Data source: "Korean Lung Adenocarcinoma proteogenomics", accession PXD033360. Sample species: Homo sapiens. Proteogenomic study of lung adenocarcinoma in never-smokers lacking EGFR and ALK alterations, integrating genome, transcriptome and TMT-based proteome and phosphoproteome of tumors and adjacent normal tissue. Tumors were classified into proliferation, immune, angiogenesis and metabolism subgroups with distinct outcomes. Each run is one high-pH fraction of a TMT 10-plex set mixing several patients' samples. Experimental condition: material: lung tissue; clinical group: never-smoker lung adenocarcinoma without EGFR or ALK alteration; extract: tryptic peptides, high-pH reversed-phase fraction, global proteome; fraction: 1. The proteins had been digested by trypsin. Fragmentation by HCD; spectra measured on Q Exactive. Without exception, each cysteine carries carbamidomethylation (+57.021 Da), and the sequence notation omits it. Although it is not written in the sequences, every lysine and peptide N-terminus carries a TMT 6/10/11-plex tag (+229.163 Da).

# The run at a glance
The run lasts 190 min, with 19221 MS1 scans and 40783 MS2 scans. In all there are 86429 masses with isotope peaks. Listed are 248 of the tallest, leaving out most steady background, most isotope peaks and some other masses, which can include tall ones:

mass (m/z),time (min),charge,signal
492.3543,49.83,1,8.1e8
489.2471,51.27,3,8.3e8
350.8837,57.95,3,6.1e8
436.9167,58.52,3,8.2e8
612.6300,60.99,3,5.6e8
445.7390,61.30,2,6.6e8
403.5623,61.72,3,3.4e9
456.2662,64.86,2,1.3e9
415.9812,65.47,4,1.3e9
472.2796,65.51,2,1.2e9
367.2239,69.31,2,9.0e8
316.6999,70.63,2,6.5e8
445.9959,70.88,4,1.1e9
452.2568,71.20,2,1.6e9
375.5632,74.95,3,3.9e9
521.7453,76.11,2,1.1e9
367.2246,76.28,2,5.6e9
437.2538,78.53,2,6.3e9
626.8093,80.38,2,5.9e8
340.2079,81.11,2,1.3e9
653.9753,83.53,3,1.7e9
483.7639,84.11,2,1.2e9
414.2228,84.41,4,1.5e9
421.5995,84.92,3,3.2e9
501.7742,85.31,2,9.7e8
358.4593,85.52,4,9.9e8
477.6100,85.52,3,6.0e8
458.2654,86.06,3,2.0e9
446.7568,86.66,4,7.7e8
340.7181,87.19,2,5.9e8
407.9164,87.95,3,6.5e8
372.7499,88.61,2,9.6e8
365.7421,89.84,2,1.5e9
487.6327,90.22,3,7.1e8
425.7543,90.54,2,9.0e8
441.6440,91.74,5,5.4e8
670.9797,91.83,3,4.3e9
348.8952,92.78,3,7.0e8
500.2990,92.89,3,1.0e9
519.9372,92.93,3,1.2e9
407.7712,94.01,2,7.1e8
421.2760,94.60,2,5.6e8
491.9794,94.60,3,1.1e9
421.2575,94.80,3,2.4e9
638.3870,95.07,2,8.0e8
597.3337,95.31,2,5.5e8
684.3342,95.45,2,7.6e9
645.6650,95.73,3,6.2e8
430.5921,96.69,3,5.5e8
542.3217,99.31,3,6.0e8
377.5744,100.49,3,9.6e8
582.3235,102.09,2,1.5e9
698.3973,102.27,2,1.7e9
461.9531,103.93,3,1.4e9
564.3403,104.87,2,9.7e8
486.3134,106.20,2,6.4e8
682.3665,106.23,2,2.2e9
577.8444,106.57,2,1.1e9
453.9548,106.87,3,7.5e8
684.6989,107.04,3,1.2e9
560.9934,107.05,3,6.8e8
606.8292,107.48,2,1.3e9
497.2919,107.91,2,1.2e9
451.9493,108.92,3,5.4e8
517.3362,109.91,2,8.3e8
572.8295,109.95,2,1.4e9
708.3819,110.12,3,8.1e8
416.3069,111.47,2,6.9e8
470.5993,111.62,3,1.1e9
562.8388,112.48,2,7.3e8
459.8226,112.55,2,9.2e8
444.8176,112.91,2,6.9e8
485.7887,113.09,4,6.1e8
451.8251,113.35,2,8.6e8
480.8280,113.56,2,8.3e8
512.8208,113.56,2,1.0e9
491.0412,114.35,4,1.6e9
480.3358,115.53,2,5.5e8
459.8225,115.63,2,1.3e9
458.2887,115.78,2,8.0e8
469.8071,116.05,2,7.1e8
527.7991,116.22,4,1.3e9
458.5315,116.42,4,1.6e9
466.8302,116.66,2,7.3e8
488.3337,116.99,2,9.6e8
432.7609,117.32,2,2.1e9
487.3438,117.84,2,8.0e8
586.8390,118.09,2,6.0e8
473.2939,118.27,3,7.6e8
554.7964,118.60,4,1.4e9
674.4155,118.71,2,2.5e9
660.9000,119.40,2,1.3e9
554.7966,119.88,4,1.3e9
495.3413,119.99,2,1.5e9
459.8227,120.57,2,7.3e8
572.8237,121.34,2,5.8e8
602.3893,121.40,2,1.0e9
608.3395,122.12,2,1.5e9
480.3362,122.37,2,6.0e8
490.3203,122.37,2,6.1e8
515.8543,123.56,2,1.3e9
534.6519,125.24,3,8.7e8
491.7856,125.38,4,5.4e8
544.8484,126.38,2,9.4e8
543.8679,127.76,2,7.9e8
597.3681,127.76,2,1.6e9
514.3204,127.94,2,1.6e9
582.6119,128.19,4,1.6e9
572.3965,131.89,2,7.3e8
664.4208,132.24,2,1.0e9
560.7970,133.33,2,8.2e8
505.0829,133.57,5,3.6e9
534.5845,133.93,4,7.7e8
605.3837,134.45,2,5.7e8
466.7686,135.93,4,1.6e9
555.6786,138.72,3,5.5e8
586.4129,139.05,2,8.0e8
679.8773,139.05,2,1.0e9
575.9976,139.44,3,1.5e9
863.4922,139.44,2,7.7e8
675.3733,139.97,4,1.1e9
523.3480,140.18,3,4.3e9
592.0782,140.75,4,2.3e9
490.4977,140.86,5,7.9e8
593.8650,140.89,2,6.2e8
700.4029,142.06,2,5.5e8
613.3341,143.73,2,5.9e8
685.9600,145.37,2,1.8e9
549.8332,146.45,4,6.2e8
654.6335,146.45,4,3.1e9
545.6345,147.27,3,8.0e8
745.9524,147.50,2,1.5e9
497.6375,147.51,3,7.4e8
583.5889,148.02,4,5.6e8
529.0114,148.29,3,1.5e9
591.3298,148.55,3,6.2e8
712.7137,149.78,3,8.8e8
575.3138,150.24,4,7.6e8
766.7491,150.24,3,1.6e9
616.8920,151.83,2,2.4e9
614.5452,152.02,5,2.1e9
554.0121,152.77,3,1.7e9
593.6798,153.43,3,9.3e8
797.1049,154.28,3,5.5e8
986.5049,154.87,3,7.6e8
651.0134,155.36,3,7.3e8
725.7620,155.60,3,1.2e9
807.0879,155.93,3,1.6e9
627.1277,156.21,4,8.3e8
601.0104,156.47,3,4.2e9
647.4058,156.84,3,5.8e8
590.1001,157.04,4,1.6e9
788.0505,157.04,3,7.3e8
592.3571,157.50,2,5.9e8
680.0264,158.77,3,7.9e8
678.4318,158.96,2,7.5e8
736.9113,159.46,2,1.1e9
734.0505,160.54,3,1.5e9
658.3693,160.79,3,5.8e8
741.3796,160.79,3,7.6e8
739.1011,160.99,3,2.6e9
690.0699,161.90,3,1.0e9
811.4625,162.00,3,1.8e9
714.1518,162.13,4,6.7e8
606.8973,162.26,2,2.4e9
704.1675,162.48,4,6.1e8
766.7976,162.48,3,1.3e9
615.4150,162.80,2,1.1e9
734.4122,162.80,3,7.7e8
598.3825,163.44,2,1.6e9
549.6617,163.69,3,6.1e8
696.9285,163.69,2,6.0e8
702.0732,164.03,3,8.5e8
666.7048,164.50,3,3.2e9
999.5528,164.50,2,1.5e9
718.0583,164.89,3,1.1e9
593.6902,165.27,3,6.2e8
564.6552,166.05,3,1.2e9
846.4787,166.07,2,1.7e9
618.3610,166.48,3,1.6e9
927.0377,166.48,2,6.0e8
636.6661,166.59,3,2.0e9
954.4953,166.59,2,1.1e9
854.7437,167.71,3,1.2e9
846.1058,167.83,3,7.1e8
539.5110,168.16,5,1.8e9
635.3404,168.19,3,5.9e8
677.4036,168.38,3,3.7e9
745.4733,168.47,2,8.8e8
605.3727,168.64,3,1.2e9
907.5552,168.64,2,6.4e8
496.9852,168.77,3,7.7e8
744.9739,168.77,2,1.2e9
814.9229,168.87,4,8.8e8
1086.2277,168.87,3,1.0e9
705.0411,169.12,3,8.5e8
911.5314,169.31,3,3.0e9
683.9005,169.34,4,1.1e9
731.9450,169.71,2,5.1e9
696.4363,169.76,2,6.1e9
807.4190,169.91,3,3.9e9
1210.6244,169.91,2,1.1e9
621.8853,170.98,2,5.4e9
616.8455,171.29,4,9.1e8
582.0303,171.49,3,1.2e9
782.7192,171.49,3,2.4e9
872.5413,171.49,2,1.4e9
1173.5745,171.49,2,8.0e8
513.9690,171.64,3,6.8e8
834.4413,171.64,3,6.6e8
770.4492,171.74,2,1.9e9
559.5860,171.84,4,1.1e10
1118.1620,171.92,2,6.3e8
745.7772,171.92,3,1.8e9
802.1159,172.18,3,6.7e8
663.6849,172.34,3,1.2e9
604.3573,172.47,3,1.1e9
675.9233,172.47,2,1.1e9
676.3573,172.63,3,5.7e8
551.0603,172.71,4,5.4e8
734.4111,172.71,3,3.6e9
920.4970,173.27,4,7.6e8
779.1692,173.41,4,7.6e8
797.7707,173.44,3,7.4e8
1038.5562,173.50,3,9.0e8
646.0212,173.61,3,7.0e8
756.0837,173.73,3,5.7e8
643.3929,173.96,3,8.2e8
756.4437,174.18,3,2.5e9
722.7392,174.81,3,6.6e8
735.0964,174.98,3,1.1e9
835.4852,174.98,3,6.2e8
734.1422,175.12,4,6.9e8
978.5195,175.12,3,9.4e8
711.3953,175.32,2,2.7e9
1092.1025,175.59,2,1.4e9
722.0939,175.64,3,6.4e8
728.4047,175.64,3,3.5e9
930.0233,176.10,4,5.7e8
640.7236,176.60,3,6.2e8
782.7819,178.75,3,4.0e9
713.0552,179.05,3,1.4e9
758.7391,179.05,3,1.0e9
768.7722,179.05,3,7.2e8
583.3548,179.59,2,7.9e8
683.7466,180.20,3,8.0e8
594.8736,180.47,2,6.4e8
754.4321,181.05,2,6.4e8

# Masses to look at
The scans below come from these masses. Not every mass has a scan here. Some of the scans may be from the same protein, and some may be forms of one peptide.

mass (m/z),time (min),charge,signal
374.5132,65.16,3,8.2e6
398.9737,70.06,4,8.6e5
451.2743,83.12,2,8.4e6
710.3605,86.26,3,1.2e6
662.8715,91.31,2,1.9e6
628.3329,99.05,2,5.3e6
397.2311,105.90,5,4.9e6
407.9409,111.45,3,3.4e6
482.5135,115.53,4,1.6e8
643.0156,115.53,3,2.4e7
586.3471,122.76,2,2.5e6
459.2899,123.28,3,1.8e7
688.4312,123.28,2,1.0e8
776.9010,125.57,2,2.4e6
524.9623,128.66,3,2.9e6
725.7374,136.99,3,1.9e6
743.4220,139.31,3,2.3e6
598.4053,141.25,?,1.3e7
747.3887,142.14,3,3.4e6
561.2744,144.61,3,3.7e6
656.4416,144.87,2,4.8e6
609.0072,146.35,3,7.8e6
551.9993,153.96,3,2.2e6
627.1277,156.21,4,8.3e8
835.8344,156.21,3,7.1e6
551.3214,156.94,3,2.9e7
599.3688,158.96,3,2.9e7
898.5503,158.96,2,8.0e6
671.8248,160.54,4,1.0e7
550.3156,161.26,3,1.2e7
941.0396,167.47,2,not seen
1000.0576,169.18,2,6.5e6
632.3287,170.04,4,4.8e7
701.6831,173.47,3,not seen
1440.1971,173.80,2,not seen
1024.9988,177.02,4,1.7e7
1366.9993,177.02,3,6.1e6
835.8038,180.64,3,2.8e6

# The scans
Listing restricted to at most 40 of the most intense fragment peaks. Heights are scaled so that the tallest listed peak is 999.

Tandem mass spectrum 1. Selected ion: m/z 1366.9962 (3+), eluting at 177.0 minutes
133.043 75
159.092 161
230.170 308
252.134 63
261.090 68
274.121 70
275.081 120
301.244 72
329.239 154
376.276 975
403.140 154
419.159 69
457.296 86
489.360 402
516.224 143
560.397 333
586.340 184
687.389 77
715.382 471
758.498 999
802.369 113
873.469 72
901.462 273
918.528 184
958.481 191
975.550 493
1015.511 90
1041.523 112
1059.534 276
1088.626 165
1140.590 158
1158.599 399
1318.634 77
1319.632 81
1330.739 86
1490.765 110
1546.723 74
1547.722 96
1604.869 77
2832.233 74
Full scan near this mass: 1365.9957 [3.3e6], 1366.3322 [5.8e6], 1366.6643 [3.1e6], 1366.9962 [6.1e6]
Fragment annotation:
376.276  y_1 +K
489.360  y_2 +I
560.397  y_3 +A
758.498  y_5 +PT
918.528  y_6 +C
975.550  y_7 +G
1088.626  y_8 +L
1330.739  y_10 +NQ
1490.765  y_11 +C
329.239  b_1 +V
457.296  b_2 +Q
586.340  b_3 +E
715.382  b_4 +E
901.462  b_5 +W
958.481  b_6 +G
1059.534  b_7 +T
1158.599  b_8 +V
1318.634  b_9 +C
1546.723  b_11 +NN
1041.523  b_7-H2O
1140.590  b_8-H2O
301.244  a_1
687.389  a_4
873.469  a_5
261.090  internal ME
274.121  internal IC
275.081  internal CN
403.140  internal CNQ
419.159  internal SMEA
516.224  internal ICNQ
133.043  imm. C(cam)
159.092  imm. W
230.170  whole tag
1319.632  b_9 13C
1547.722  b_11 13C
Peptide candidates:
* VQEEWGTVCNNGWSMEAVSVICNQLGCPTAIK picked at isotope +3: 0.55
* VQEEWGTVCNN[Deamidated]GWSMEAVSVICNQLGCPTAIK picked at isotope +2: 0.40
Deamidation and a 13C precursor both add about 1 Da.
Protein: Scavenger receptor cysteine-rich type 1 protein M130 (CD163, Q86VB7)

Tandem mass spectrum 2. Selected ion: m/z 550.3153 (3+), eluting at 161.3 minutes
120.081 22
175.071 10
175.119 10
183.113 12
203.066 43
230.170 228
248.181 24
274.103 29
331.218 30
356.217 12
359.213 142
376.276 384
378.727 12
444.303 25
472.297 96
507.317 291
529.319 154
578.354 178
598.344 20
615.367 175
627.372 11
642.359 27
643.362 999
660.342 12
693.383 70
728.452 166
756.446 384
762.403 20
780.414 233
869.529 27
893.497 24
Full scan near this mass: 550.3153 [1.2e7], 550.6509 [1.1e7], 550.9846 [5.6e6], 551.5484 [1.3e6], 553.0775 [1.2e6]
Fragment annotation:
376.276  y_1 +K
507.317  y_2 +M
578.354  y_3 +A
693.383  y_4 +D
780.414  y_5 +S
893.497  y_6 +I
359.213  b_1 +E
472.297  b_2 +I
529.319  b_3 +G
643.362  b_4 +N
756.446  b_5 +I
869.529  b_6 +I
762.403  y_5-H2O
331.218  a_1
444.303  a_2
615.367  a_4
728.452  a_5
175.071  internal SD-CO
203.066  internal SD
274.103  internal SDA
230.170  whole tag
Peptide candidates:
* EIGNIISDAMK: 0.99
Protein: 60 kDa heat shock protein, mitochondrial (HSPD1, P10809)

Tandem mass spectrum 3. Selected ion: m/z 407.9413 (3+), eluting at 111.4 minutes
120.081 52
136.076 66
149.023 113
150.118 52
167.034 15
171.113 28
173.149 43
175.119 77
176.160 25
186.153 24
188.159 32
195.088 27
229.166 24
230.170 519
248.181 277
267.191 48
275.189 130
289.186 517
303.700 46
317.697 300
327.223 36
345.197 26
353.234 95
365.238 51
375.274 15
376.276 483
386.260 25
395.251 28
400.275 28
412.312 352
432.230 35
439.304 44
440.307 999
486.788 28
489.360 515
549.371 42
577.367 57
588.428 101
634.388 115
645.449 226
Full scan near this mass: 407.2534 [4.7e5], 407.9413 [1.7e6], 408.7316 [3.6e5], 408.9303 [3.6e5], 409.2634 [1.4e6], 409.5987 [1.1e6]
Fragment annotation:
376.276  y_1 +K
489.360  y_2 +L
588.428  y_3 +V
645.449  y_4 +G
327.223  b_1 +P
440.307  b_2 +L
577.367  b_3 +H
289.186  b_3++
634.388  b_4 +G
317.697  b_4++
412.312  a_2
549.371  a_3
195.088  internal HG
230.170  whole tag
Peptide candidates:
* PLHGVLK: 0.90

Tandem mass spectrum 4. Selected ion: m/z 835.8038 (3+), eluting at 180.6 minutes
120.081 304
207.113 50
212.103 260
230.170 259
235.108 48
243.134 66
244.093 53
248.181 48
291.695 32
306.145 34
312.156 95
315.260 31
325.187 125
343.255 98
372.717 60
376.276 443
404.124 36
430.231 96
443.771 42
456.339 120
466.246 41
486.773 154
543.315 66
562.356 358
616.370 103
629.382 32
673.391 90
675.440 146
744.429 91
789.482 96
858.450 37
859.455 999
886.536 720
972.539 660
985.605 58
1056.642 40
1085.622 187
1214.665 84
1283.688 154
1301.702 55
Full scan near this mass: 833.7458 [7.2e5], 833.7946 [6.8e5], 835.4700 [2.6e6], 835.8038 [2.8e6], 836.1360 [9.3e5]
Fragment annotation:
376.276  y_1 +K
562.356  y_2 +W
675.440  y_3 +L
789.482  y_4 +N
886.536  y_5 +P
443.771  y_5++
985.605  y_6 +V
1056.642  y_7 +A
343.255  b_1 +L
456.339  b_2 +L
616.370  b_3 +C
673.391  b_4 +G
744.429  b_5 +A
859.455  b_6 +D
972.539  b_7 +L
1085.622  b_8 +L
1214.665  b_9 +E
1301.702  b_10 +S
1283.688  b_10-H2O
315.260  a_1
207.113  internal SF-CO
212.103  internal PN
235.108  internal SF
243.134  internal LE
244.093  internal GAD
306.145  internal SFA
325.187  internal PNL
404.124  internal CGAD
120.081  imm. F
230.170  whole tag
Peptide candidates:
* LLCGADLLESFAVPNLWK picked at isotope +1: 0.99
Protein: Nicotinamide/nicotinic acid mononucleotide adenylyltransferase 1 (NMNAT1, Q9HAN9)

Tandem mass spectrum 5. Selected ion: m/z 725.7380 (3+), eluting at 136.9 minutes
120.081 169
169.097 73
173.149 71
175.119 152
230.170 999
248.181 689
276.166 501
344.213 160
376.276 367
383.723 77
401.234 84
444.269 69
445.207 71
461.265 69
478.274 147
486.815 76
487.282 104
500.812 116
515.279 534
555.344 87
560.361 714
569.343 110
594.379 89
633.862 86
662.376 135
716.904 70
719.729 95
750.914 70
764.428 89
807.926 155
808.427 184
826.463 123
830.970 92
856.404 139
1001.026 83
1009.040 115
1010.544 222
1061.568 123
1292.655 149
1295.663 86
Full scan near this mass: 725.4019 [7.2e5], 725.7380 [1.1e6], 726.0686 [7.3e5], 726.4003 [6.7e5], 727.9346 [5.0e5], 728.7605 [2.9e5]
Fragment annotation: none
Peptide candidates: no reliable match

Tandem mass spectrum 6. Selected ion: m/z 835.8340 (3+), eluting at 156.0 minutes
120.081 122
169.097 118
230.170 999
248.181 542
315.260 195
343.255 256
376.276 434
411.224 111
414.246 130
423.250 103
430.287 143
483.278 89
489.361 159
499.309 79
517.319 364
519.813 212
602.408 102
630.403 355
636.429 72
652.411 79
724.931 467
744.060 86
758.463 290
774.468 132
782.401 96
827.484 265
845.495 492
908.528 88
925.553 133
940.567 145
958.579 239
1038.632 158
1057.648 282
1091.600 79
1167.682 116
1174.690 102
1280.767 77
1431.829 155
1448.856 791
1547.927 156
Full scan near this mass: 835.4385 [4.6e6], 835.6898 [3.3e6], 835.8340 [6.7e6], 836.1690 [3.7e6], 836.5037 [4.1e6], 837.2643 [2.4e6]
Fragment annotation:
376.276  y_1 +K
925.553  y_6
1038.632  y_7 +I
1167.682  y_8 +E
1280.767  y_9 +L
1448.856  y_11 +PA
724.931  y_11++
1547.927  y_12 +V
774.468  y_12++
343.255  b_1 +I
430.287  b_2 +S
517.319  b_3 +S
630.403  b_4 +I
758.463  b_5 +Q
845.495  b_6 +S
958.579  b_7 +I
1057.648  b_8 +V
652.411  y_3-NH3
908.528  y_6-NH3
1431.829  y_11-NH3
499.309  b_3-H2O
827.484  b_6-H2O
940.567  b_7-H2O
315.260  a_1
602.408  a_4
169.097  internal PA
411.224  internal PALE
230.170  whole tag
Peptide candidates:
* ISSIQSIVPALEIANAHRK: 0.99
Protein: 60 kDa heat shock protein, mitochondrial (HSPD1, P10809)

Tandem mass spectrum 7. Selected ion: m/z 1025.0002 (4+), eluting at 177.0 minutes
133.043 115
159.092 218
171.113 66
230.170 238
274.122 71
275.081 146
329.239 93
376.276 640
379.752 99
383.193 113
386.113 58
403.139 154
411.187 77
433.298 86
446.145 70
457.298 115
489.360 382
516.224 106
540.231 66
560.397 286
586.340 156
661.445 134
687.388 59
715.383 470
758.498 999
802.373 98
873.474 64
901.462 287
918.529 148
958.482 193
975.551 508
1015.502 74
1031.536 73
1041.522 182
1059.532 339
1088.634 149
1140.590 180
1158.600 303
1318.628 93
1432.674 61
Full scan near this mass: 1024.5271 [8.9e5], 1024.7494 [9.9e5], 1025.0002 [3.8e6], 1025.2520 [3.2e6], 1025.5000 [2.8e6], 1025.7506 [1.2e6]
Fragment annotation:
376.276  y_1 +K
489.360  y_2 +I
560.397  y_3 +A
661.445  y_4 +T
758.498  y_5 +P
379.752  y_5++
918.529  y_6 +C
975.551  y_7 +G
1088.634  y_8 +L
329.239  b_1 +V
457.298  b_2 +Q
586.340  b_3 +E
715.383  b_4 +E
901.462  b_5 +W
958.482  b_6 +G
1059.532  b_7 +T
1158.600  b_8 +V
1318.628  b_9 +C
1432.674  b_10 +N
1041.522  b_7-H2O
1140.590  b_8-H2O
687.388  a_4
1031.536  a_7
171.113  internal AV
274.122  internal IC
275.081  internal CN
403.139  internal CNQ
446.145  internal CNNG
516.224  internal ICNQ
133.043  imm. C(cam)
159.092  imm. W
230.170  whole tag
Peptide candidates:
* VQEEWGTVCNNGWSMEAVSVICNQLGCPTAIK picked at isotope +1: 0.90
Protein: Scavenger receptor cysteine-rich type 1 protein M130 (CD163, Q86VB7)

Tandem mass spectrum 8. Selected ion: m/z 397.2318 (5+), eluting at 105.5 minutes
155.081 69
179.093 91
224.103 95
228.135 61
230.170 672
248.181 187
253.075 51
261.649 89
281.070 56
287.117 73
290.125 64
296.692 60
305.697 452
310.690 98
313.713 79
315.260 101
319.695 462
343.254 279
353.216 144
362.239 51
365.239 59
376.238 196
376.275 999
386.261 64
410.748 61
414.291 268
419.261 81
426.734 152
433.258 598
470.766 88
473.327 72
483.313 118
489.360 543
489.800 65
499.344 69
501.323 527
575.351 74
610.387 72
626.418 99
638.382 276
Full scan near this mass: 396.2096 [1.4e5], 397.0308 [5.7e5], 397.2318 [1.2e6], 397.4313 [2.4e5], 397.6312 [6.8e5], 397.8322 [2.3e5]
Fragment annotation:
376.275  y_1 +K
489.360  y_2 +L
626.418  y_3 +H
313.713  y_3++
343.254  b_1 +L
414.291  b_2 +A
501.323  b_3 +S
638.382  b_4 +H
319.695  b_4++
376.238  b_5++ +L
433.258  b_6++ +N
489.800  b_7++ +L
483.313  b_3-H2O
310.690  b_4-H2O++
315.260  a_1
473.327  a_3
610.387  a_4
228.135  internal LN
230.170  whole tag
Peptide candidates:
* LASHLNLAM[Oxidation]CHLK: 0.90
Protein: Peptidyl-prolyl cis-trans isomerase FKBP4 (FKBP4, Q02790)

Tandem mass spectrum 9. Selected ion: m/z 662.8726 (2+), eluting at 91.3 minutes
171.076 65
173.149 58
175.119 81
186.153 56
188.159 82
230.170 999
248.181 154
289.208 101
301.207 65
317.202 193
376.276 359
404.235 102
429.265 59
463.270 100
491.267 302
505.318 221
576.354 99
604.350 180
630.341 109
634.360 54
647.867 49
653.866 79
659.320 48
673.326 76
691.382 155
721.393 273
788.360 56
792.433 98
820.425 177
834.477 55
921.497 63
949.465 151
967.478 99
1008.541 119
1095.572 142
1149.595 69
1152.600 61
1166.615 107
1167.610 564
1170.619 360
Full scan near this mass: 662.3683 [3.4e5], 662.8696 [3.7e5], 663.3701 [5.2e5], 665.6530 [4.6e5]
Fragment annotation:
376.276  y_1 +K
505.318  y_2 +E
634.360  y_3 +E
721.393  y_4 +S
834.477  y_5 +I
1008.541  y_7 +SS
317.202  b_1 +S
404.235  b_2 +S
491.267  b_3 +S
604.350  b_4 +I
691.382  b_5 +S
820.425  b_6 +E
949.465  b_7 +E
289.208  a_1
463.270  a_3
576.354  a_4
792.433  a_6
653.866  prec-H2O++
230.170  whole tag
Peptide candidates:
* SSSISEEK: 0.99
Protein: Apoptotic chromatin condensation inducer in the nucleus (ACIN1, Q9UKV3)

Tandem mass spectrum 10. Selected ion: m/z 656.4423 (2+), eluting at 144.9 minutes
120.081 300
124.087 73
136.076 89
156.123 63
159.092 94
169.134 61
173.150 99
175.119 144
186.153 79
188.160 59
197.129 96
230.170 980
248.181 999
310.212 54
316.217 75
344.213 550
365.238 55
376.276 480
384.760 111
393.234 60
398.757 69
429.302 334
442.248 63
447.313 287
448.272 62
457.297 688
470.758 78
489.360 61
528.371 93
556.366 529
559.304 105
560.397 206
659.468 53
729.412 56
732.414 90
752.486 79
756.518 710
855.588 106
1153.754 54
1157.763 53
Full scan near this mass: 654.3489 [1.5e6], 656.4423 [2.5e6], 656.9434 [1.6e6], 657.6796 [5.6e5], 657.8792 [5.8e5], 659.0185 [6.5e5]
Fragment annotation:
376.276  y_1 +K
447.313  y_2 +A
560.397  y_3 +I
659.468  y_4 +V
756.518  y_5 +P
855.588  y_6 +V
344.213  b_1 +N
457.297  b_2 +I
556.366  b_3 +V
752.486  b_5 +PV
316.217  a_1
429.302  a_2
528.371  a_3
169.134  internal VP-CO
197.129  internal VP
310.212  internal IVP
230.170  whole tag
Peptide candidates:
* NIVPVIAK: 0.99
Protein: Septin-2 (SEPTIN2, Q15019) (or a close relative)

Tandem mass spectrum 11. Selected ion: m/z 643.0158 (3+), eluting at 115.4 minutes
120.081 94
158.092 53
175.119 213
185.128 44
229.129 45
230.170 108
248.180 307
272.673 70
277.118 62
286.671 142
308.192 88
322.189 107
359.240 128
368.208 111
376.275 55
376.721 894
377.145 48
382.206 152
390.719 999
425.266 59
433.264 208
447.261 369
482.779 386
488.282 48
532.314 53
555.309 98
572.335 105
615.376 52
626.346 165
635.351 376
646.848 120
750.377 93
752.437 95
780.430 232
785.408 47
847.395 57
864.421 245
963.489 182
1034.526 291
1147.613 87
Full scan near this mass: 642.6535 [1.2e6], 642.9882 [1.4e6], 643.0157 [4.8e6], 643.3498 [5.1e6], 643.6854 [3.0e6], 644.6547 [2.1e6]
Fragment annotation:
175.119  y_1 +R
359.240  y_3 +LA
488.282  y_4 +E
635.351  y_5 +F
750.377  y_6 +D
864.421  y_7 +N
963.489  y_8 +V
1034.526  y_9 +A
1147.613  y_10 +L
572.335  b_3 +RGE
286.671  b_3++
322.189  b_4++ +A
780.430  b_5 +H
390.719  b_5++
447.261  b_6++ +L
482.779  b_7++ +A
532.314  b_8++ +V
646.848  b_10++ +ND
158.092  y_1-NH3
229.129  y_2-NH3
847.395  y_7-NH3
555.309  b_3-NH3
626.346  b_4-NH3
382.206  b_5-NH3++
752.437  a_5
185.128  internal LA
277.118  internal FE
377.145  internal NDF
120.081  imm. F
230.170  whole tag
Peptide candidates:
* RGEAHLAVNDFELAR: 0.99
Protein: Peptidyl-prolyl cis-trans isomerase FKBP4 (FKBP4, Q02790)

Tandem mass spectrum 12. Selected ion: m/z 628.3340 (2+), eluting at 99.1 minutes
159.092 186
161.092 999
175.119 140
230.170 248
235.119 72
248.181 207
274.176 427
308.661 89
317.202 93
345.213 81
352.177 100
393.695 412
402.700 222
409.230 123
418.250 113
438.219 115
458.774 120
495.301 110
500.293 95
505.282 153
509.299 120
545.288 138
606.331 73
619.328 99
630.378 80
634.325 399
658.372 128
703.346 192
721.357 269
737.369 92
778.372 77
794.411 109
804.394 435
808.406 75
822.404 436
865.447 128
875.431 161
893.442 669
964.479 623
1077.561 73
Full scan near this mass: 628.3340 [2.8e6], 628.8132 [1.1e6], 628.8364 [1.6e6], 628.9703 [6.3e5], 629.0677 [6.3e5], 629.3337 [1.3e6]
Fragment annotation: none
Peptide candidates: not identified

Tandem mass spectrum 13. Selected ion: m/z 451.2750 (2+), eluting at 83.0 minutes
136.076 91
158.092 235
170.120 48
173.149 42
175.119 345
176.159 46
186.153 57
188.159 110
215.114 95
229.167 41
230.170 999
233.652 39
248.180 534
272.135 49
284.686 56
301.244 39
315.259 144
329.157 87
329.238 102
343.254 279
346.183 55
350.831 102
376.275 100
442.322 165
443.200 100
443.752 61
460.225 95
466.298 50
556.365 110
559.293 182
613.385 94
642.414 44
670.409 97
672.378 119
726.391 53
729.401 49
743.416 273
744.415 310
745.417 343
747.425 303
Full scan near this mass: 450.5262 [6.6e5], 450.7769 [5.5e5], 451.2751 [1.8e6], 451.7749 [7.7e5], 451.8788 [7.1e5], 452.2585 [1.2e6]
Fragment annotation:
175.119  y_1 +R
346.183  y_4 +GGG
460.225  y_5 +N
559.293  y_6 +V
343.254  b_1 +L
442.322  b_2 +V
556.365  b_3 +N
613.385  b_4 +G
670.409  b_5 +G
158.092  y_1-NH3
215.114  y_2-NH3
272.135  y_3-NH3
329.157  y_4-NH3
443.200  y_5-NH3
315.259  a_1
642.414  a_5
230.170  whole tag
Peptide candidates:
* LVNGGGR: 0.99
Protein: Scavenger receptor cysteine-rich type 1 protein M130 (CD163, Q86VB7)

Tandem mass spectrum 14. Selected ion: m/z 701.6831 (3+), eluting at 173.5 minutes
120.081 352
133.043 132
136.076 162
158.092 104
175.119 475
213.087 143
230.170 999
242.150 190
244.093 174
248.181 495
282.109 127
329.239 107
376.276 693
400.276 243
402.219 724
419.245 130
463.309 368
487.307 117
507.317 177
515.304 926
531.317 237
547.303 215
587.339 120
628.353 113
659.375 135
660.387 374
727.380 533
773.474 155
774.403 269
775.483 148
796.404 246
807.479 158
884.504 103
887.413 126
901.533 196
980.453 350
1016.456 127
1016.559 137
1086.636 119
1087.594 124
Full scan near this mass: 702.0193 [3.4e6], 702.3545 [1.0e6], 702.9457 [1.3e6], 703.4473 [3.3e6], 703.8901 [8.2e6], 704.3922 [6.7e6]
Fragment annotation:
175.119  y_1 +R
419.245  y_3 +MI
547.303  y_4 +Q
660.387  y_5 +L
773.474  y_6 +L
901.533  y_7 +Q
1016.559  y_8 +D
1087.594  y_9 +A
402.219  b_2 +GD
515.304  b_3 +L
727.380  b_5 +PD
887.413  b_6 +C
1016.456  b_7 +E
158.092  y_1-NH3
884.504  y_7-NH3
487.307  a_3
213.087  internal PD
242.150  internal QL
244.093  internal DQ
133.043  imm. C(cam)
230.170  whole tag
Peptide candidates:
* GDLPDCEADQLLQMIR: 0.99
Protein: Ataxin-3 (ATXN3, P54252)

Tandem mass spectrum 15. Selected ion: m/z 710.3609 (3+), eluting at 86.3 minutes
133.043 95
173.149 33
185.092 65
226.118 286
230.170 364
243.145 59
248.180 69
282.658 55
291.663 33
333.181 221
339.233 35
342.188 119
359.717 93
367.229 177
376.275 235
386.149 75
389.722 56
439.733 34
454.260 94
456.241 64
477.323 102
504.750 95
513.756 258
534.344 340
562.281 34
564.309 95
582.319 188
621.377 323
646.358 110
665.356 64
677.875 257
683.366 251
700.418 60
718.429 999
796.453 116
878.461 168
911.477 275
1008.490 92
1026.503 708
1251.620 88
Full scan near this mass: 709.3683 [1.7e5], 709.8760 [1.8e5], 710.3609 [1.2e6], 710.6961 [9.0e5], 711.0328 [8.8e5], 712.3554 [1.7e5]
Fragment annotation:
376.275  y_1 +K
477.323  y_2 +T
534.344  y_3 +G
621.377  y_4 +S
718.429  y_5 +P
359.717  y_5++
878.461  y_6 +C
439.733  y_6++
367.229  b_1 +H
454.260  b_2 +S
582.319  b_3 +Q
291.663  b_3++
683.366  b_4 +T
342.188  b_4++
796.453  b_5 +I
911.477  b_6 +D
456.241  b_6++
1026.503  b_7 +D
513.756  b_7++
562.281  b_8++ +P
1251.620  b_9 +Q
700.418  y_5-H2O
564.309  b_3-H2O
282.658  b_3-H2O++
665.356  b_4-H2O
333.181  b_4-H2O++
389.722  b_5-H2O++
1008.490  b_7-H2O
504.750  b_7-H2O++
339.233  a_1
185.092  internal PS
226.118  internal PQ
386.149  internal PQC
133.043  imm. C(cam)
230.170  whole tag
Peptide candidates:
* HSQTIDDPQCPSGTK: 0.99
Protein: Collagen alpha-1(IV) chain (COL4A1, P02462)

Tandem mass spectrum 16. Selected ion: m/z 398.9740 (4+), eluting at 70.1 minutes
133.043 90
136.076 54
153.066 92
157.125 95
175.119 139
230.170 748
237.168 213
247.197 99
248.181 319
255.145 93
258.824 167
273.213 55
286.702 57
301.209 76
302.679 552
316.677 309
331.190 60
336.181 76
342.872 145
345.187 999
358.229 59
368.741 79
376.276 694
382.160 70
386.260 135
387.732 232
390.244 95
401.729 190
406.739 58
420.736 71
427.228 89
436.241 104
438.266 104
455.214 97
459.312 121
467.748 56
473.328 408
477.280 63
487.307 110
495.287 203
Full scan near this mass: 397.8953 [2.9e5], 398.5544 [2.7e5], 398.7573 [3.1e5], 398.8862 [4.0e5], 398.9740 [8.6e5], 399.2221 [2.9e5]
Fragment annotation:
376.276  y_1 +K
473.328  y_2 +P
237.168  y_2++
301.209  b_1 +A
438.266  b_2 +H
495.287  b_3 +G
316.677  b_4++ +H
345.187  b_5++ +G
401.729  b_6++ +I
477.280  b_3-H2O
336.181  b_5-H2O++
273.213  a_1
133.043  imm. C(cam)
230.170  whole tag
Peptide candidates:
* AHGHGICTGPK: 0.50
* AHGHGLCTGPK: 0.50
The I/L forms fit the peaks equally well.
Protein: Junctophilin-1 (JPH1, Q9HDC5) (or a close relative)

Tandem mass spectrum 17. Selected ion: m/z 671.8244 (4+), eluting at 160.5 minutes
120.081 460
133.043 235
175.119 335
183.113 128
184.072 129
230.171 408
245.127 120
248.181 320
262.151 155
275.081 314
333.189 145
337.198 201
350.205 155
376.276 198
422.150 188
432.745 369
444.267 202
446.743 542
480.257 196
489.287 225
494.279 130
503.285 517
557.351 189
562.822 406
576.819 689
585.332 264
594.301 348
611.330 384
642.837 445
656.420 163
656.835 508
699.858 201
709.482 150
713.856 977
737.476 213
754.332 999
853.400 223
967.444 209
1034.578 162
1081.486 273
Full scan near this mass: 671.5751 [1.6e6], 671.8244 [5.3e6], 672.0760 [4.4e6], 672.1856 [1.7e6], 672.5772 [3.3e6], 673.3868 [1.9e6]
Fragment annotation:
175.119  y_1 +R
262.151  y_2 +S
333.189  y_3 +A
480.257  y_4 +F
594.301  y_5 +N
754.332  y_6 +C
853.400  y_7 +V
967.444  y_8 +N
1081.486  y_9 +N
245.127  y_2-NH3
422.150  internal FCN
120.081  imm. F
133.043  imm. C(cam)
230.171  whole tag
Peptide candidates:
* FSTM[Oxidation]PFLFCNINNVCNFASR: 0.35
* anything else: 0.65
Protein: Collagen alpha-1(IV) chain (COL4A1, P02462), if the peptide is right

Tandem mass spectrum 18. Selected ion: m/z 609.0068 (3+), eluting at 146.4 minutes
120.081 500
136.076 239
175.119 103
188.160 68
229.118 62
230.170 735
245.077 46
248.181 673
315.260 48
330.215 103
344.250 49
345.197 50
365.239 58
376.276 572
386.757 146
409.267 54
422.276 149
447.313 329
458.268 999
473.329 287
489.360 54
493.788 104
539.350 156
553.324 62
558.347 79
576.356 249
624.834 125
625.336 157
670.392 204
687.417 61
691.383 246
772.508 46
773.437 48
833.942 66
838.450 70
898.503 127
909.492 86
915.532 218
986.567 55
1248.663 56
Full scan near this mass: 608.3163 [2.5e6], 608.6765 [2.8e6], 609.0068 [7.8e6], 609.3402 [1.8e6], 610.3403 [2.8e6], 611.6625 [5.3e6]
Fragment annotation:
376.276  y_1 +K
447.313  y_2 +A
576.356  y_3 +E
691.383  y_4 +D
838.450  y_5 +F
909.492  y_6 +A
687.417  b_4
915.532  b_6 +ID
458.268  b_6++
986.567  b_7 +A
493.788  b_7++
1248.663  b_9 +FD
624.834  b_9++
558.347  y_3-H2O
539.350  b_3-NH3
670.392  b_4-NH3
898.503  b_6-NH3
229.118  internal ID
245.077  internal DE
120.081  imm. F
230.170  whole tag
625.336  b_9++ 13C
Peptide candidates:
* RLGMIDAFDEAK picked at isotope +1: 0.99
Protein: Serpin B8 (SERPINB8, P50452)

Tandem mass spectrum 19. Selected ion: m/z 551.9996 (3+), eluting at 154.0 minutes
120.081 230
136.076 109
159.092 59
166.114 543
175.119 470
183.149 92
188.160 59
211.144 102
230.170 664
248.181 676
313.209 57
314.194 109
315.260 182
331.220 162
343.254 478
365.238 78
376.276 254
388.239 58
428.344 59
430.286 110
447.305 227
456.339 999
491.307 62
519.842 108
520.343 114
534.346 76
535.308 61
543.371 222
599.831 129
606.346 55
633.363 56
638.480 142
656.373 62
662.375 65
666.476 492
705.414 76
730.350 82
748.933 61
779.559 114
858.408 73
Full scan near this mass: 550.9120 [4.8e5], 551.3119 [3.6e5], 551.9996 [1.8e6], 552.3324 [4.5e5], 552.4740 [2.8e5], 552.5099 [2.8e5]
Fragment annotation:
175.119  y_1 +R
331.220  y_2 +R
166.114  y_2++
599.831  y_10++
656.373  y_11++ +L
343.254  b_1 +L
456.339  b_2 +L
666.476  b_4 +PL
779.559  b_5 +L
313.209  y_2-H2O
314.194  y_2-NH3
730.350  y_6-NH3
858.408  y_7-NH3
315.260  a_1
428.344  a_2
638.480  a_4
183.149  internal LP-CO
211.144  internal LP
230.170  whole tag
Peptide candidates:
* LLPLLQAETDRR: 0.99
Protein: NADH dehydrogenase [ubiquinone] 1 alpha subcomplex subunit 13 (NDUFA13, Q9P0J0)

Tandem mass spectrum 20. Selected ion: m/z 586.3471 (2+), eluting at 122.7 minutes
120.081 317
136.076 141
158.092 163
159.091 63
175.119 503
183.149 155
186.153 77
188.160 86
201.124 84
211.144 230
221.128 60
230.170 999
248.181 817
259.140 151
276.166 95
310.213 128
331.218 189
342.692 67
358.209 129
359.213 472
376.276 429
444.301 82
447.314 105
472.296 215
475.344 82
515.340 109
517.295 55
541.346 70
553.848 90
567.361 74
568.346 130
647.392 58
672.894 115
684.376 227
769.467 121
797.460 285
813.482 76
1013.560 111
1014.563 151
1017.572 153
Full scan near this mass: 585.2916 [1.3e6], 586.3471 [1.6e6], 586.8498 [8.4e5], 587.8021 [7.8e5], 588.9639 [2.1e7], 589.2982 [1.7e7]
Fragment annotation:
175.119  y_1 +R
276.166  y_2 +T
813.482  y_7
359.213  b_1 +E
472.296  b_2 +I
684.376  b_4 +DP
797.460  b_5 +I
158.092  y_1-NH3
259.140  y_2-NH3
358.209  y_3-NH3
567.361  y_5-H2O
568.346  y_5-NH3
331.218  a_1
444.301  a_2
769.467  a_5
310.213  internal PIV
230.170  whole tag
Peptide candidates:
* EIDPIVTR: 0.90
* ELDPIVTR: 0.10
The I/L forms fit the peaks equally well.
Protein: Laminin subunit alpha-2 (LAMA2, P24043) (or a close relative)

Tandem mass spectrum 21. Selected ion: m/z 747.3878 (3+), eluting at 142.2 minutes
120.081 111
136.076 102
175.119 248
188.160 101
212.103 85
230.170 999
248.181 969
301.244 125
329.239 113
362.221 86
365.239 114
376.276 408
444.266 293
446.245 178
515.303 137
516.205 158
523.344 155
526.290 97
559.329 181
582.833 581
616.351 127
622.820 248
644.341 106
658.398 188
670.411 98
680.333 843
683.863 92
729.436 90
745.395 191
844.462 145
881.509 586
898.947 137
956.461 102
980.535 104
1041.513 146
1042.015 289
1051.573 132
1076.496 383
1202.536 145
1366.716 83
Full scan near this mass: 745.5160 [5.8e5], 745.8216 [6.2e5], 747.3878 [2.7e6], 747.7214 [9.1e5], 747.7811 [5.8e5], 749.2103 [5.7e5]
Fragment annotation:
376.276  y_1 +K
523.344  y_2 +F
670.411  y_3 +F
881.509  y_5 +PN
446.245  b_2 +SE
559.329  b_3 +L
658.398  b_4 +V
729.436  b_5 +A
844.462  b_6 +D
622.820  b_9++ +RED
680.333  b_10++ +D
516.205  internal DRED
120.081  imm. F
230.170  whole tag
Peptide candidates:
* SELVADREDDPNFFK: 0.99
Protein: Glutamate dehydrogenase 2, mitochondrial (GLUD2, P49448)

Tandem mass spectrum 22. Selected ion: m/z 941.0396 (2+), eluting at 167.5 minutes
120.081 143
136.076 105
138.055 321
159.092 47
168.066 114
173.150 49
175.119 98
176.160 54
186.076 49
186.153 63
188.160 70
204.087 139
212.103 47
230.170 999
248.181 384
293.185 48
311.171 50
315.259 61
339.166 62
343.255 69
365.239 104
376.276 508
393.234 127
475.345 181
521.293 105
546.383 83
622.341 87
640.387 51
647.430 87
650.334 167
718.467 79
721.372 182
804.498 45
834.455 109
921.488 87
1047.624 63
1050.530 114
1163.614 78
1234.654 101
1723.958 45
Fragment annotation:
376.276  y_1 +K
475.345  y_2 +V
546.383  y_3 +A
647.430  y_4 +T
718.467  y_5 +A
1047.624  y_8 +SEL
393.234  b_1 +Y
521.293  b_2 +Q
650.334  b_3 +E
721.372  b_4 +A
834.455  b_5 +L
921.488  b_6 +S
1050.530  b_7 +E
1163.614  b_8 +L
1234.654  b_9 +A
365.239  a_1
622.341  a_3
136.076  imm. Y
230.170  whole tag
Peptide candidates:
* YQEALSELATAVK: 0.99
Protein: Protein C1orf43 (C1orf43, Q9BWL3)

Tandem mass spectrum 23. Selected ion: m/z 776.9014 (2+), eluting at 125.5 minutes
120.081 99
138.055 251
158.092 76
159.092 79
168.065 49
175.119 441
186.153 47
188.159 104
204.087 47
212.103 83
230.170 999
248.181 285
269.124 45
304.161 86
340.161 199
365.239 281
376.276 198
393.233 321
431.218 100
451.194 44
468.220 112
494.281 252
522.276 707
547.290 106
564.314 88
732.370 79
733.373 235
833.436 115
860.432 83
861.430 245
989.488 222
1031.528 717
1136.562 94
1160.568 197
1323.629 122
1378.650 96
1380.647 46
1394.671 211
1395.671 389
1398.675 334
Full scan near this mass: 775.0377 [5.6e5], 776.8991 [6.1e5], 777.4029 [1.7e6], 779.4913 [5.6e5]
Fragment annotation:
175.119  y_1 +R
304.161  y_2 +E
564.314  y_4 +FL
1031.528  y_8
1160.568  y_9 +E
393.233  b_1 +Y
522.276  b_2 +E
733.373  b_4 +PN
861.430  b_5 +Q
989.488  b_6 +Q
1136.562  b_7 +F
158.092  y_1-NH3
547.290  y_4-NH3
365.239  a_1
494.281  a_2
833.436  a_5
212.103  internal PN
340.161  internal PNQ
468.220  internal PNQQ
120.081  imm. F
230.170  whole tag
Peptide candidates:
* YEPNQQFLER: 0.99
Protein: 1-phosphatidylinositol 4,5-bisphosphate phosphodiesterase beta-3 (PLCB3, Q01970)

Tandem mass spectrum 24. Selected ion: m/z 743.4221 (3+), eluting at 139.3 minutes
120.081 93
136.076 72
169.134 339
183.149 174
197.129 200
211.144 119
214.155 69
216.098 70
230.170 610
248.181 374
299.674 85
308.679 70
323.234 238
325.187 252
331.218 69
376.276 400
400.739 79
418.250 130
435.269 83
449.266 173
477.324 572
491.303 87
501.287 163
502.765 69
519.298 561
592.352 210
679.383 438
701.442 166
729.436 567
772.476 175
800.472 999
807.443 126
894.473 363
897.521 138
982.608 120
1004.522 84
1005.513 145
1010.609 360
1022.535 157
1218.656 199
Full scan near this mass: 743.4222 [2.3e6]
Fragment annotation:
376.276  y_1 +K
477.324  y_2 +T
592.352  y_3 +D
679.383  y_4 +S
807.443  y_5 +Q
894.473  y_6 +S
1022.535  y_7 +Q
1218.656  y_9 +PV
331.218  b_1 +T
418.250  b_2 +S
519.298  b_3 +T
729.436  b_5 +PL
800.472  b_6 +A
897.521  b_7 +P
1010.609  b_8 +L
1004.522  y_7-H2O
1005.513  y_7-NH3
502.765  y_7-H2O++
501.287  b_3-H2O
491.303  a_3
701.442  a_5
772.476  a_6
982.608  a_8
169.134  internal PV-CO
183.149  internal PL-CO
197.129  internal PV
211.144  internal PL
216.098  internal QS
325.187  internal PVQ
230.170  whole tag
Peptide candidates:
* TSTPLAPLPVQSQSDTK: 0.99
Protein: [F-actin]-monooxygenase MICAL3 (MICAL3, Q7RTP6)

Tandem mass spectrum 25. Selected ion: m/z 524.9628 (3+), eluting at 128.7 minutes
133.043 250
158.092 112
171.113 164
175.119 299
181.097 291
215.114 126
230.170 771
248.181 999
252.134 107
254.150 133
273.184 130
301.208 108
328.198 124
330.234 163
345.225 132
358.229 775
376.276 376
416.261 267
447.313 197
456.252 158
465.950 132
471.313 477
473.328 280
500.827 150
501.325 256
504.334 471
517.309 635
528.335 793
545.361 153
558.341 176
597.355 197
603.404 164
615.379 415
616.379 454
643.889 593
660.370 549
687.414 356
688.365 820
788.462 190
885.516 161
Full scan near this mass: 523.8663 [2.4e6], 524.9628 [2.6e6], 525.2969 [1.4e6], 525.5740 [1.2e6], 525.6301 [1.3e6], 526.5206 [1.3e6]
Fragment annotation:
175.119  y_1 +R
345.225  y_3 +IG
416.261  y_4 +A
517.309  y_5 +T
616.379  y_6 +V
687.414  y_7 +A
788.462  y_8 +T
885.516  y_9 +P
358.229  b_1 +Q
471.313  b_2 +L
528.335  b_3 +G
688.365  b_4 +C
158.092  y_1-NH3
215.114  y_2-NH3
328.198  y_3-NH3
330.234  a_1
660.370  a_4
171.113  internal LG
133.043  imm. C(cam)
230.170  whole tag
Peptide candidates:
* QLGCPTAVTAIGR: 0.99
Protein: Scavenger receptor cysteine-rich type 1 protein M130 (CD163, Q86VB7)

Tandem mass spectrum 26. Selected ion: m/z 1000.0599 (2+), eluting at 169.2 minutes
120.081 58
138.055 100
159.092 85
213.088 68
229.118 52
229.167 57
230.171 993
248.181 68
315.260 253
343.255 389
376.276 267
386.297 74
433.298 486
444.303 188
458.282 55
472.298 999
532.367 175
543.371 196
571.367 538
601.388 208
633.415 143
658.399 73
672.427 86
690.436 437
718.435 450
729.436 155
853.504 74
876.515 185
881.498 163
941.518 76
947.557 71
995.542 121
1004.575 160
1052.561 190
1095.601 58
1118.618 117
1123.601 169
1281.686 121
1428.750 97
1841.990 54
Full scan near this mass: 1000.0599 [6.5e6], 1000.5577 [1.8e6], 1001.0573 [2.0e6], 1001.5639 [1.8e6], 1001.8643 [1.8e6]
Fragment annotation:
376.276  y_1 +K
433.298  y_2 +G
532.367  y_3 +V
633.415  y_4 +T
690.436  y_5 +G
876.515  y_6 +W
947.557  y_7 +A
1004.575  y_8 +G
1118.618  y_9 +N
1281.686  y_10 +Y
1428.750  y_11 +F
343.255  b_1 +L
472.298  b_2 +E
571.367  b_3 +V
718.435  b_4 +F
881.498  b_5 +Y
995.542  b_6 +N
1052.561  b_7 +G
1123.601  b_8 +A
672.427  y_5-H2O
315.260  a_1
444.303  a_2
543.371  a_3
853.504  a_5
1095.601  a_8
229.118  internal EV
120.081  imm. F
159.092  imm. W
230.171  whole tag
Peptide candidates:
* LEVFYNGAWGTVGK: 0.99
Protein: Scavenger receptor cysteine-rich type 1 protein M130 (CD163, Q86VB7)

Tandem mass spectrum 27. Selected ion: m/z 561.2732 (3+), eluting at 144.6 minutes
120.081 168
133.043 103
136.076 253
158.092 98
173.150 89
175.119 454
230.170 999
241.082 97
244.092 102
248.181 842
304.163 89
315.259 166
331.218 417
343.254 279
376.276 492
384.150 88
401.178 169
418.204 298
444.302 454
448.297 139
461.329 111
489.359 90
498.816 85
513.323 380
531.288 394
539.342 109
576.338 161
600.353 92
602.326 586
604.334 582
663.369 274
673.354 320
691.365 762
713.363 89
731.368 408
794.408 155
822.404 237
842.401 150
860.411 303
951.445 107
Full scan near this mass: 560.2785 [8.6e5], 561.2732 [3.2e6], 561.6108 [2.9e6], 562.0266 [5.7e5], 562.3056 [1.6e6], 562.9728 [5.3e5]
Fragment annotation:
175.119  y_1 +R
304.163  y_2 +E
418.204  y_3 +N
531.288  y_4 +I
602.326  y_5 +A
731.368  y_6 +E
860.411  y_7 +E
331.218  b_1 +T
444.302  b_2 +L
604.334  b_3 +C
691.365  b_4 +S
822.404  b_5 +M
951.445  b_6 +E
158.092  y_1-NH3
401.178  y_3-NH3
713.363  y_6-H2O
842.401  y_7-H2O
673.354  b_4-H2O
576.338  a_3
663.369  a_4
794.408  a_5
244.092  internal NE
133.043  imm. C(cam)
230.170  whole tag
Peptide candidates:
* TLCSMEEAINER: 0.99
Protein: Resistin (RETN, Q9HD89)

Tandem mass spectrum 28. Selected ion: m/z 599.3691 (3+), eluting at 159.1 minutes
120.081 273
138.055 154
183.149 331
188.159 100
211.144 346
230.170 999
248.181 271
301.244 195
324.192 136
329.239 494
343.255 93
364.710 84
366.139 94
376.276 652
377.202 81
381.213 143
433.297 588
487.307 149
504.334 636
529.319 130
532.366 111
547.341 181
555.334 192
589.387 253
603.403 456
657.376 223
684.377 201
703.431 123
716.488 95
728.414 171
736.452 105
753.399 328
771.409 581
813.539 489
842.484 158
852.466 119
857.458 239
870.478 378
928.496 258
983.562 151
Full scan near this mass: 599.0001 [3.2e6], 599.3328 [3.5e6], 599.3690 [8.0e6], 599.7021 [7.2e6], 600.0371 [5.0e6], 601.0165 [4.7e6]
Fragment annotation:
376.276  y_1 +K
504.334  y_2 +Q
603.403  y_3 +V
716.488  y_4 +L
813.539  y_5 +P
329.239  b_1 +V
555.334  b_3 +PE
684.377  b_4 +E
771.409  b_5 +S
870.478  b_6 +V
983.562  b_7 +L
487.307  y_2-NH3
753.399  b_5-H2O
852.466  b_6-H2O
301.244  a_1
842.484  a_6
183.149  internal LP-CO
211.144  internal LP
230.170  whole tag
Peptide candidates:
* VPEESVLPLVQK: 0.99
Protein: Apoptotic chromatin condensation inducer in the nucleus (ACIN1, Q9UKV3)

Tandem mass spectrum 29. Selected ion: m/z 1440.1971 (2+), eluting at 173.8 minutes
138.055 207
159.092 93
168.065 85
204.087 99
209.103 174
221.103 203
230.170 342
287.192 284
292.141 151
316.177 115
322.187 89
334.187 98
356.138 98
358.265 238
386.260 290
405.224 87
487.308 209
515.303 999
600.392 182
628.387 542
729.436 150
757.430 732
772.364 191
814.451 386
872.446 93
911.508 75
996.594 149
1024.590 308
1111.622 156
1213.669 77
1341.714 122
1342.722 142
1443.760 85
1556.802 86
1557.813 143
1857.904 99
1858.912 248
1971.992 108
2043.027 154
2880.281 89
Fragment annotation:
287.192  b_1 +G
386.260  b_2 +V
515.303  b_3 +E
628.387  b_4 +I
757.430  b_5 +E
814.451  b_6 +G
911.508  b_7 +P
1024.590  b_8 +L
1111.622  b_9 +S
1341.714  b_11 +TE
1556.802  b_13 +TN
1857.904  b_15 +WD
772.364  y_7-CH4SO
358.265  a_2
487.308  a_3
600.392  a_4
729.436  a_5
996.594  a_8
209.103  internal AH
322.187  internal IAH
356.138  internal AHM[Oxidation]
159.092  imm. W
230.170  whole tag
1342.722  b_11 13C
1557.813  b_13 13C
1858.912  b_15 13C
Peptide candidates:
* GVEIEGPLSTETNWDIAHM[Oxidation]ISGFE picked at isotope +2: 0.98
Protein: Proteasome subunit beta type-4 (PSMB4, P28070)

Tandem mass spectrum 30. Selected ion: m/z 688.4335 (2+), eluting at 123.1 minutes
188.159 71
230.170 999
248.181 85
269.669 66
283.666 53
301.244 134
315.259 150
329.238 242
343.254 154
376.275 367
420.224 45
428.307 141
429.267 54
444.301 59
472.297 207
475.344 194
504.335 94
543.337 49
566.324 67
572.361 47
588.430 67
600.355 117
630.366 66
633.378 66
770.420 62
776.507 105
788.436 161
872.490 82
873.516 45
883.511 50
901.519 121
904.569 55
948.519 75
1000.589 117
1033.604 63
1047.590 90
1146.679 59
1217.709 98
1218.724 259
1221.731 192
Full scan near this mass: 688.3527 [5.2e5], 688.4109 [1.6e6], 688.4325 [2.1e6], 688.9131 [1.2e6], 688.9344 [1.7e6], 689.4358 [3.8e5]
Fragment annotation:
376.275  y_1 +K
475.344  y_2 +V
588.430  y_3 +I
776.507  y_5 +ST
904.569  y_6 +Q
1033.604  y_7 +E
343.254  b_1 +L
472.297  b_2 +E
600.355  b_3 +Q
788.436  b_5 +ST
901.519  b_6 +I
1000.589  b_7 +V
770.420  b_5-H2O
883.511  b_6-H2O
315.259  a_1
444.301  a_2
572.361  a_3
230.170  whole tag
Peptide candidates:
* LEQSTIVK: 0.99
Protein: Peptidyl-prolyl cis-trans isomerase FKBP4 (FKBP4, Q02790)

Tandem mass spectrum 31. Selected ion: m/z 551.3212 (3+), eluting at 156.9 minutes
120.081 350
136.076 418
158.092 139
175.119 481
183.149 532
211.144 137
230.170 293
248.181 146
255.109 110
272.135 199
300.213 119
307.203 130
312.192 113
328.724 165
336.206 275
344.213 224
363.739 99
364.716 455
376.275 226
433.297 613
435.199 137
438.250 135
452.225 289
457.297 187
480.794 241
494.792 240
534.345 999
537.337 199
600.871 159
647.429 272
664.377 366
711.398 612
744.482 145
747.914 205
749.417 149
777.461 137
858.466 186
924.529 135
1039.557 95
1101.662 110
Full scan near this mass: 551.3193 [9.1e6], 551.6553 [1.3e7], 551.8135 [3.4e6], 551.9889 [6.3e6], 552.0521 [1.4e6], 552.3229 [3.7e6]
Fragment annotation:
175.119  y_1 +R
452.225  y_3 +YN
664.377  y_5 +LV
777.461  y_6 +L
924.529  y_7 +F
1039.557  y_8 +D
344.213  b_1 +N
457.297  b_2 +L
307.203  b_3++ +R
364.716  b_4++ +D
438.250  b_5++ +F
494.792  b_6++ +L
1101.662  b_7 +L
600.871  b_8++ +V
158.092  y_1-NH3
272.135  y_2-NH3
435.199  y_3-NH3
711.398  b_4-NH3
858.466  b_5-NH3
120.081  imm. F
136.076  imm. Y
230.170  whole tag
Peptide candidates:
* NLRDFLLVYNR: 0.99
Protein: Mitochondrial import inner membrane translocase subunit Tim10 B (TIMM10B, Q9Y5J6)

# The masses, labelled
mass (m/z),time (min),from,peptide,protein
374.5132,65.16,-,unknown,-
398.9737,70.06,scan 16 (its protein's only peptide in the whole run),AHGHGICTGPK (I or L uncertain),JPH1 (or a close relative) (rests on one peptide)
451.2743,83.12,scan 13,LVNGGGR,CD163
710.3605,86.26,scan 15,HSQTIDDPQCPSGTK,COL4A1
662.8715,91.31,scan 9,SSSISEEK,ACIN1
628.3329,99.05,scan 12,unknown,-
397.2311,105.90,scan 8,LASHLNLAM[Oxidation]CHLK,FKBP4
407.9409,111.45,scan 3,PLHGVLK,-
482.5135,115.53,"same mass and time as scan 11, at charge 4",RGEAHLAVNDFELAR,FKBP4
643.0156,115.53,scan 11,RGEAHLAVNDFELAR,FKBP4
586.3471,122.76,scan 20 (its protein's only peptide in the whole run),EIDPIVTR,LAMA2 (or a close relative) (rests on one peptide)
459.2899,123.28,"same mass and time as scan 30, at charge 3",LEQSTIVK,FKBP4
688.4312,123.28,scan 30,LEQSTIVK,FKBP4
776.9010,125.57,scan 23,YEPNQQFLER,PLCB3
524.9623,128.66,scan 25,QLGCPTAVTAIGR,CD163
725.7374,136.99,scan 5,unknown,-
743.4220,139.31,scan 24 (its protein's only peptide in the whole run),TSTPLAPLPVQSQSDTK,MICAL3 (rests on one peptide)
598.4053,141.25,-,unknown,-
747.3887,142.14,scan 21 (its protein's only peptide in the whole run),SELVADREDDPNFFK,GLUD2 (rests on one peptide)
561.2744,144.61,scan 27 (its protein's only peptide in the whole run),TLCSMEEAINER,RETN (rests on one peptide)
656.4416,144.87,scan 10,NIVPVIAK,SEPTIN2 (or a close relative)
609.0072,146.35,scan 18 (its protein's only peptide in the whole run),RLGMIDAFDEAK picked at isotope +1,SERPINB8 (rests on one peptide)
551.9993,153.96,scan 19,LLPLLQAETDRR,NDUFA13
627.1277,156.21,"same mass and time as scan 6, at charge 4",ISSIQSIVPALEIANAHRK,HSPD1
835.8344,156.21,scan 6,ISSIQSIVPALEIANAHRK,HSPD1
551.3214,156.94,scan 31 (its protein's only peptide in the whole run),NLRDFLLVYNR,TIMM10B (rests on one peptide)
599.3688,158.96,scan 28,VPEESVLPLVQK,ACIN1
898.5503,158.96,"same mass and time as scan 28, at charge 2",VPEESVLPLVQK,ACIN1
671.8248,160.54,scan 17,FSTM[Oxidation]PFLFCNINNVCNFASR (only a guess),"COL4A1, if the peptide is right"
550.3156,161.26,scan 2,EIGNIISDAMK,HSPD1
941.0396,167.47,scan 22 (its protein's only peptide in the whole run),YQEALSELATAVK,C1orf43 (rests on one peptide)
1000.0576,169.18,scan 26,LEVFYNGAWGTVGK,CD163
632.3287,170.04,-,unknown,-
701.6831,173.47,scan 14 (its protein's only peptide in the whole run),GDLPDCEADQLLQMIR,ATXN3 (rests on one peptide)
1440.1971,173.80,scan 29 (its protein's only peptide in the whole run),GVEIEGPLSTETNWDIAHM[Oxidation]ISGFE picked at isotope +2,PSMB4 (rests on one peptide)
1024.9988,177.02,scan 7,VQEEWGTVCNNGWSMEAVSVICNQLGCPTAIK picked at isotope +1,CD163
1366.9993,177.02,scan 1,VQEEWGTVCNNGWSMEAVSVICNQLGCPTAIK picked at isotope +3 (uncertain),CD163
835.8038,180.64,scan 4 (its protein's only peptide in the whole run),LLCGADLLESFAVPNLWK picked at isotope +1,NMNAT1 (rests on one peptide)

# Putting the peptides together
- Scans 1, 7, 13, 25 and 26: 4 peptides of Scavenger receptor cysteine-rich type 1 protein M130 (CD163, Q86VB7). These scans cover residues 68-99, 306-318, 721-727 and 839-852 of its 1156 residues.
- Scans 2 and 6: 2 peptides of 60 kDa heat shock protein, mitochondrial (HSPD1, P10809). These scans cover residues 181-191 and 251-269 of its 573 residues.
- Scans 8, 11 and 30: 3 peptides of Peptidyl-prolyl cis-trans isomerase FKBP4 (FKBP4, Q02790). These scans cover residues 267-274, 319-331 and 359-373 of its 459 residues.
- Scans 9 and 28: 2 peptides of Apoptotic chromatin condensation inducer in the nucleus (ACIN1, Q9UKV3). These scans cover residues 206-213 and 495-506 of its 1341 residues.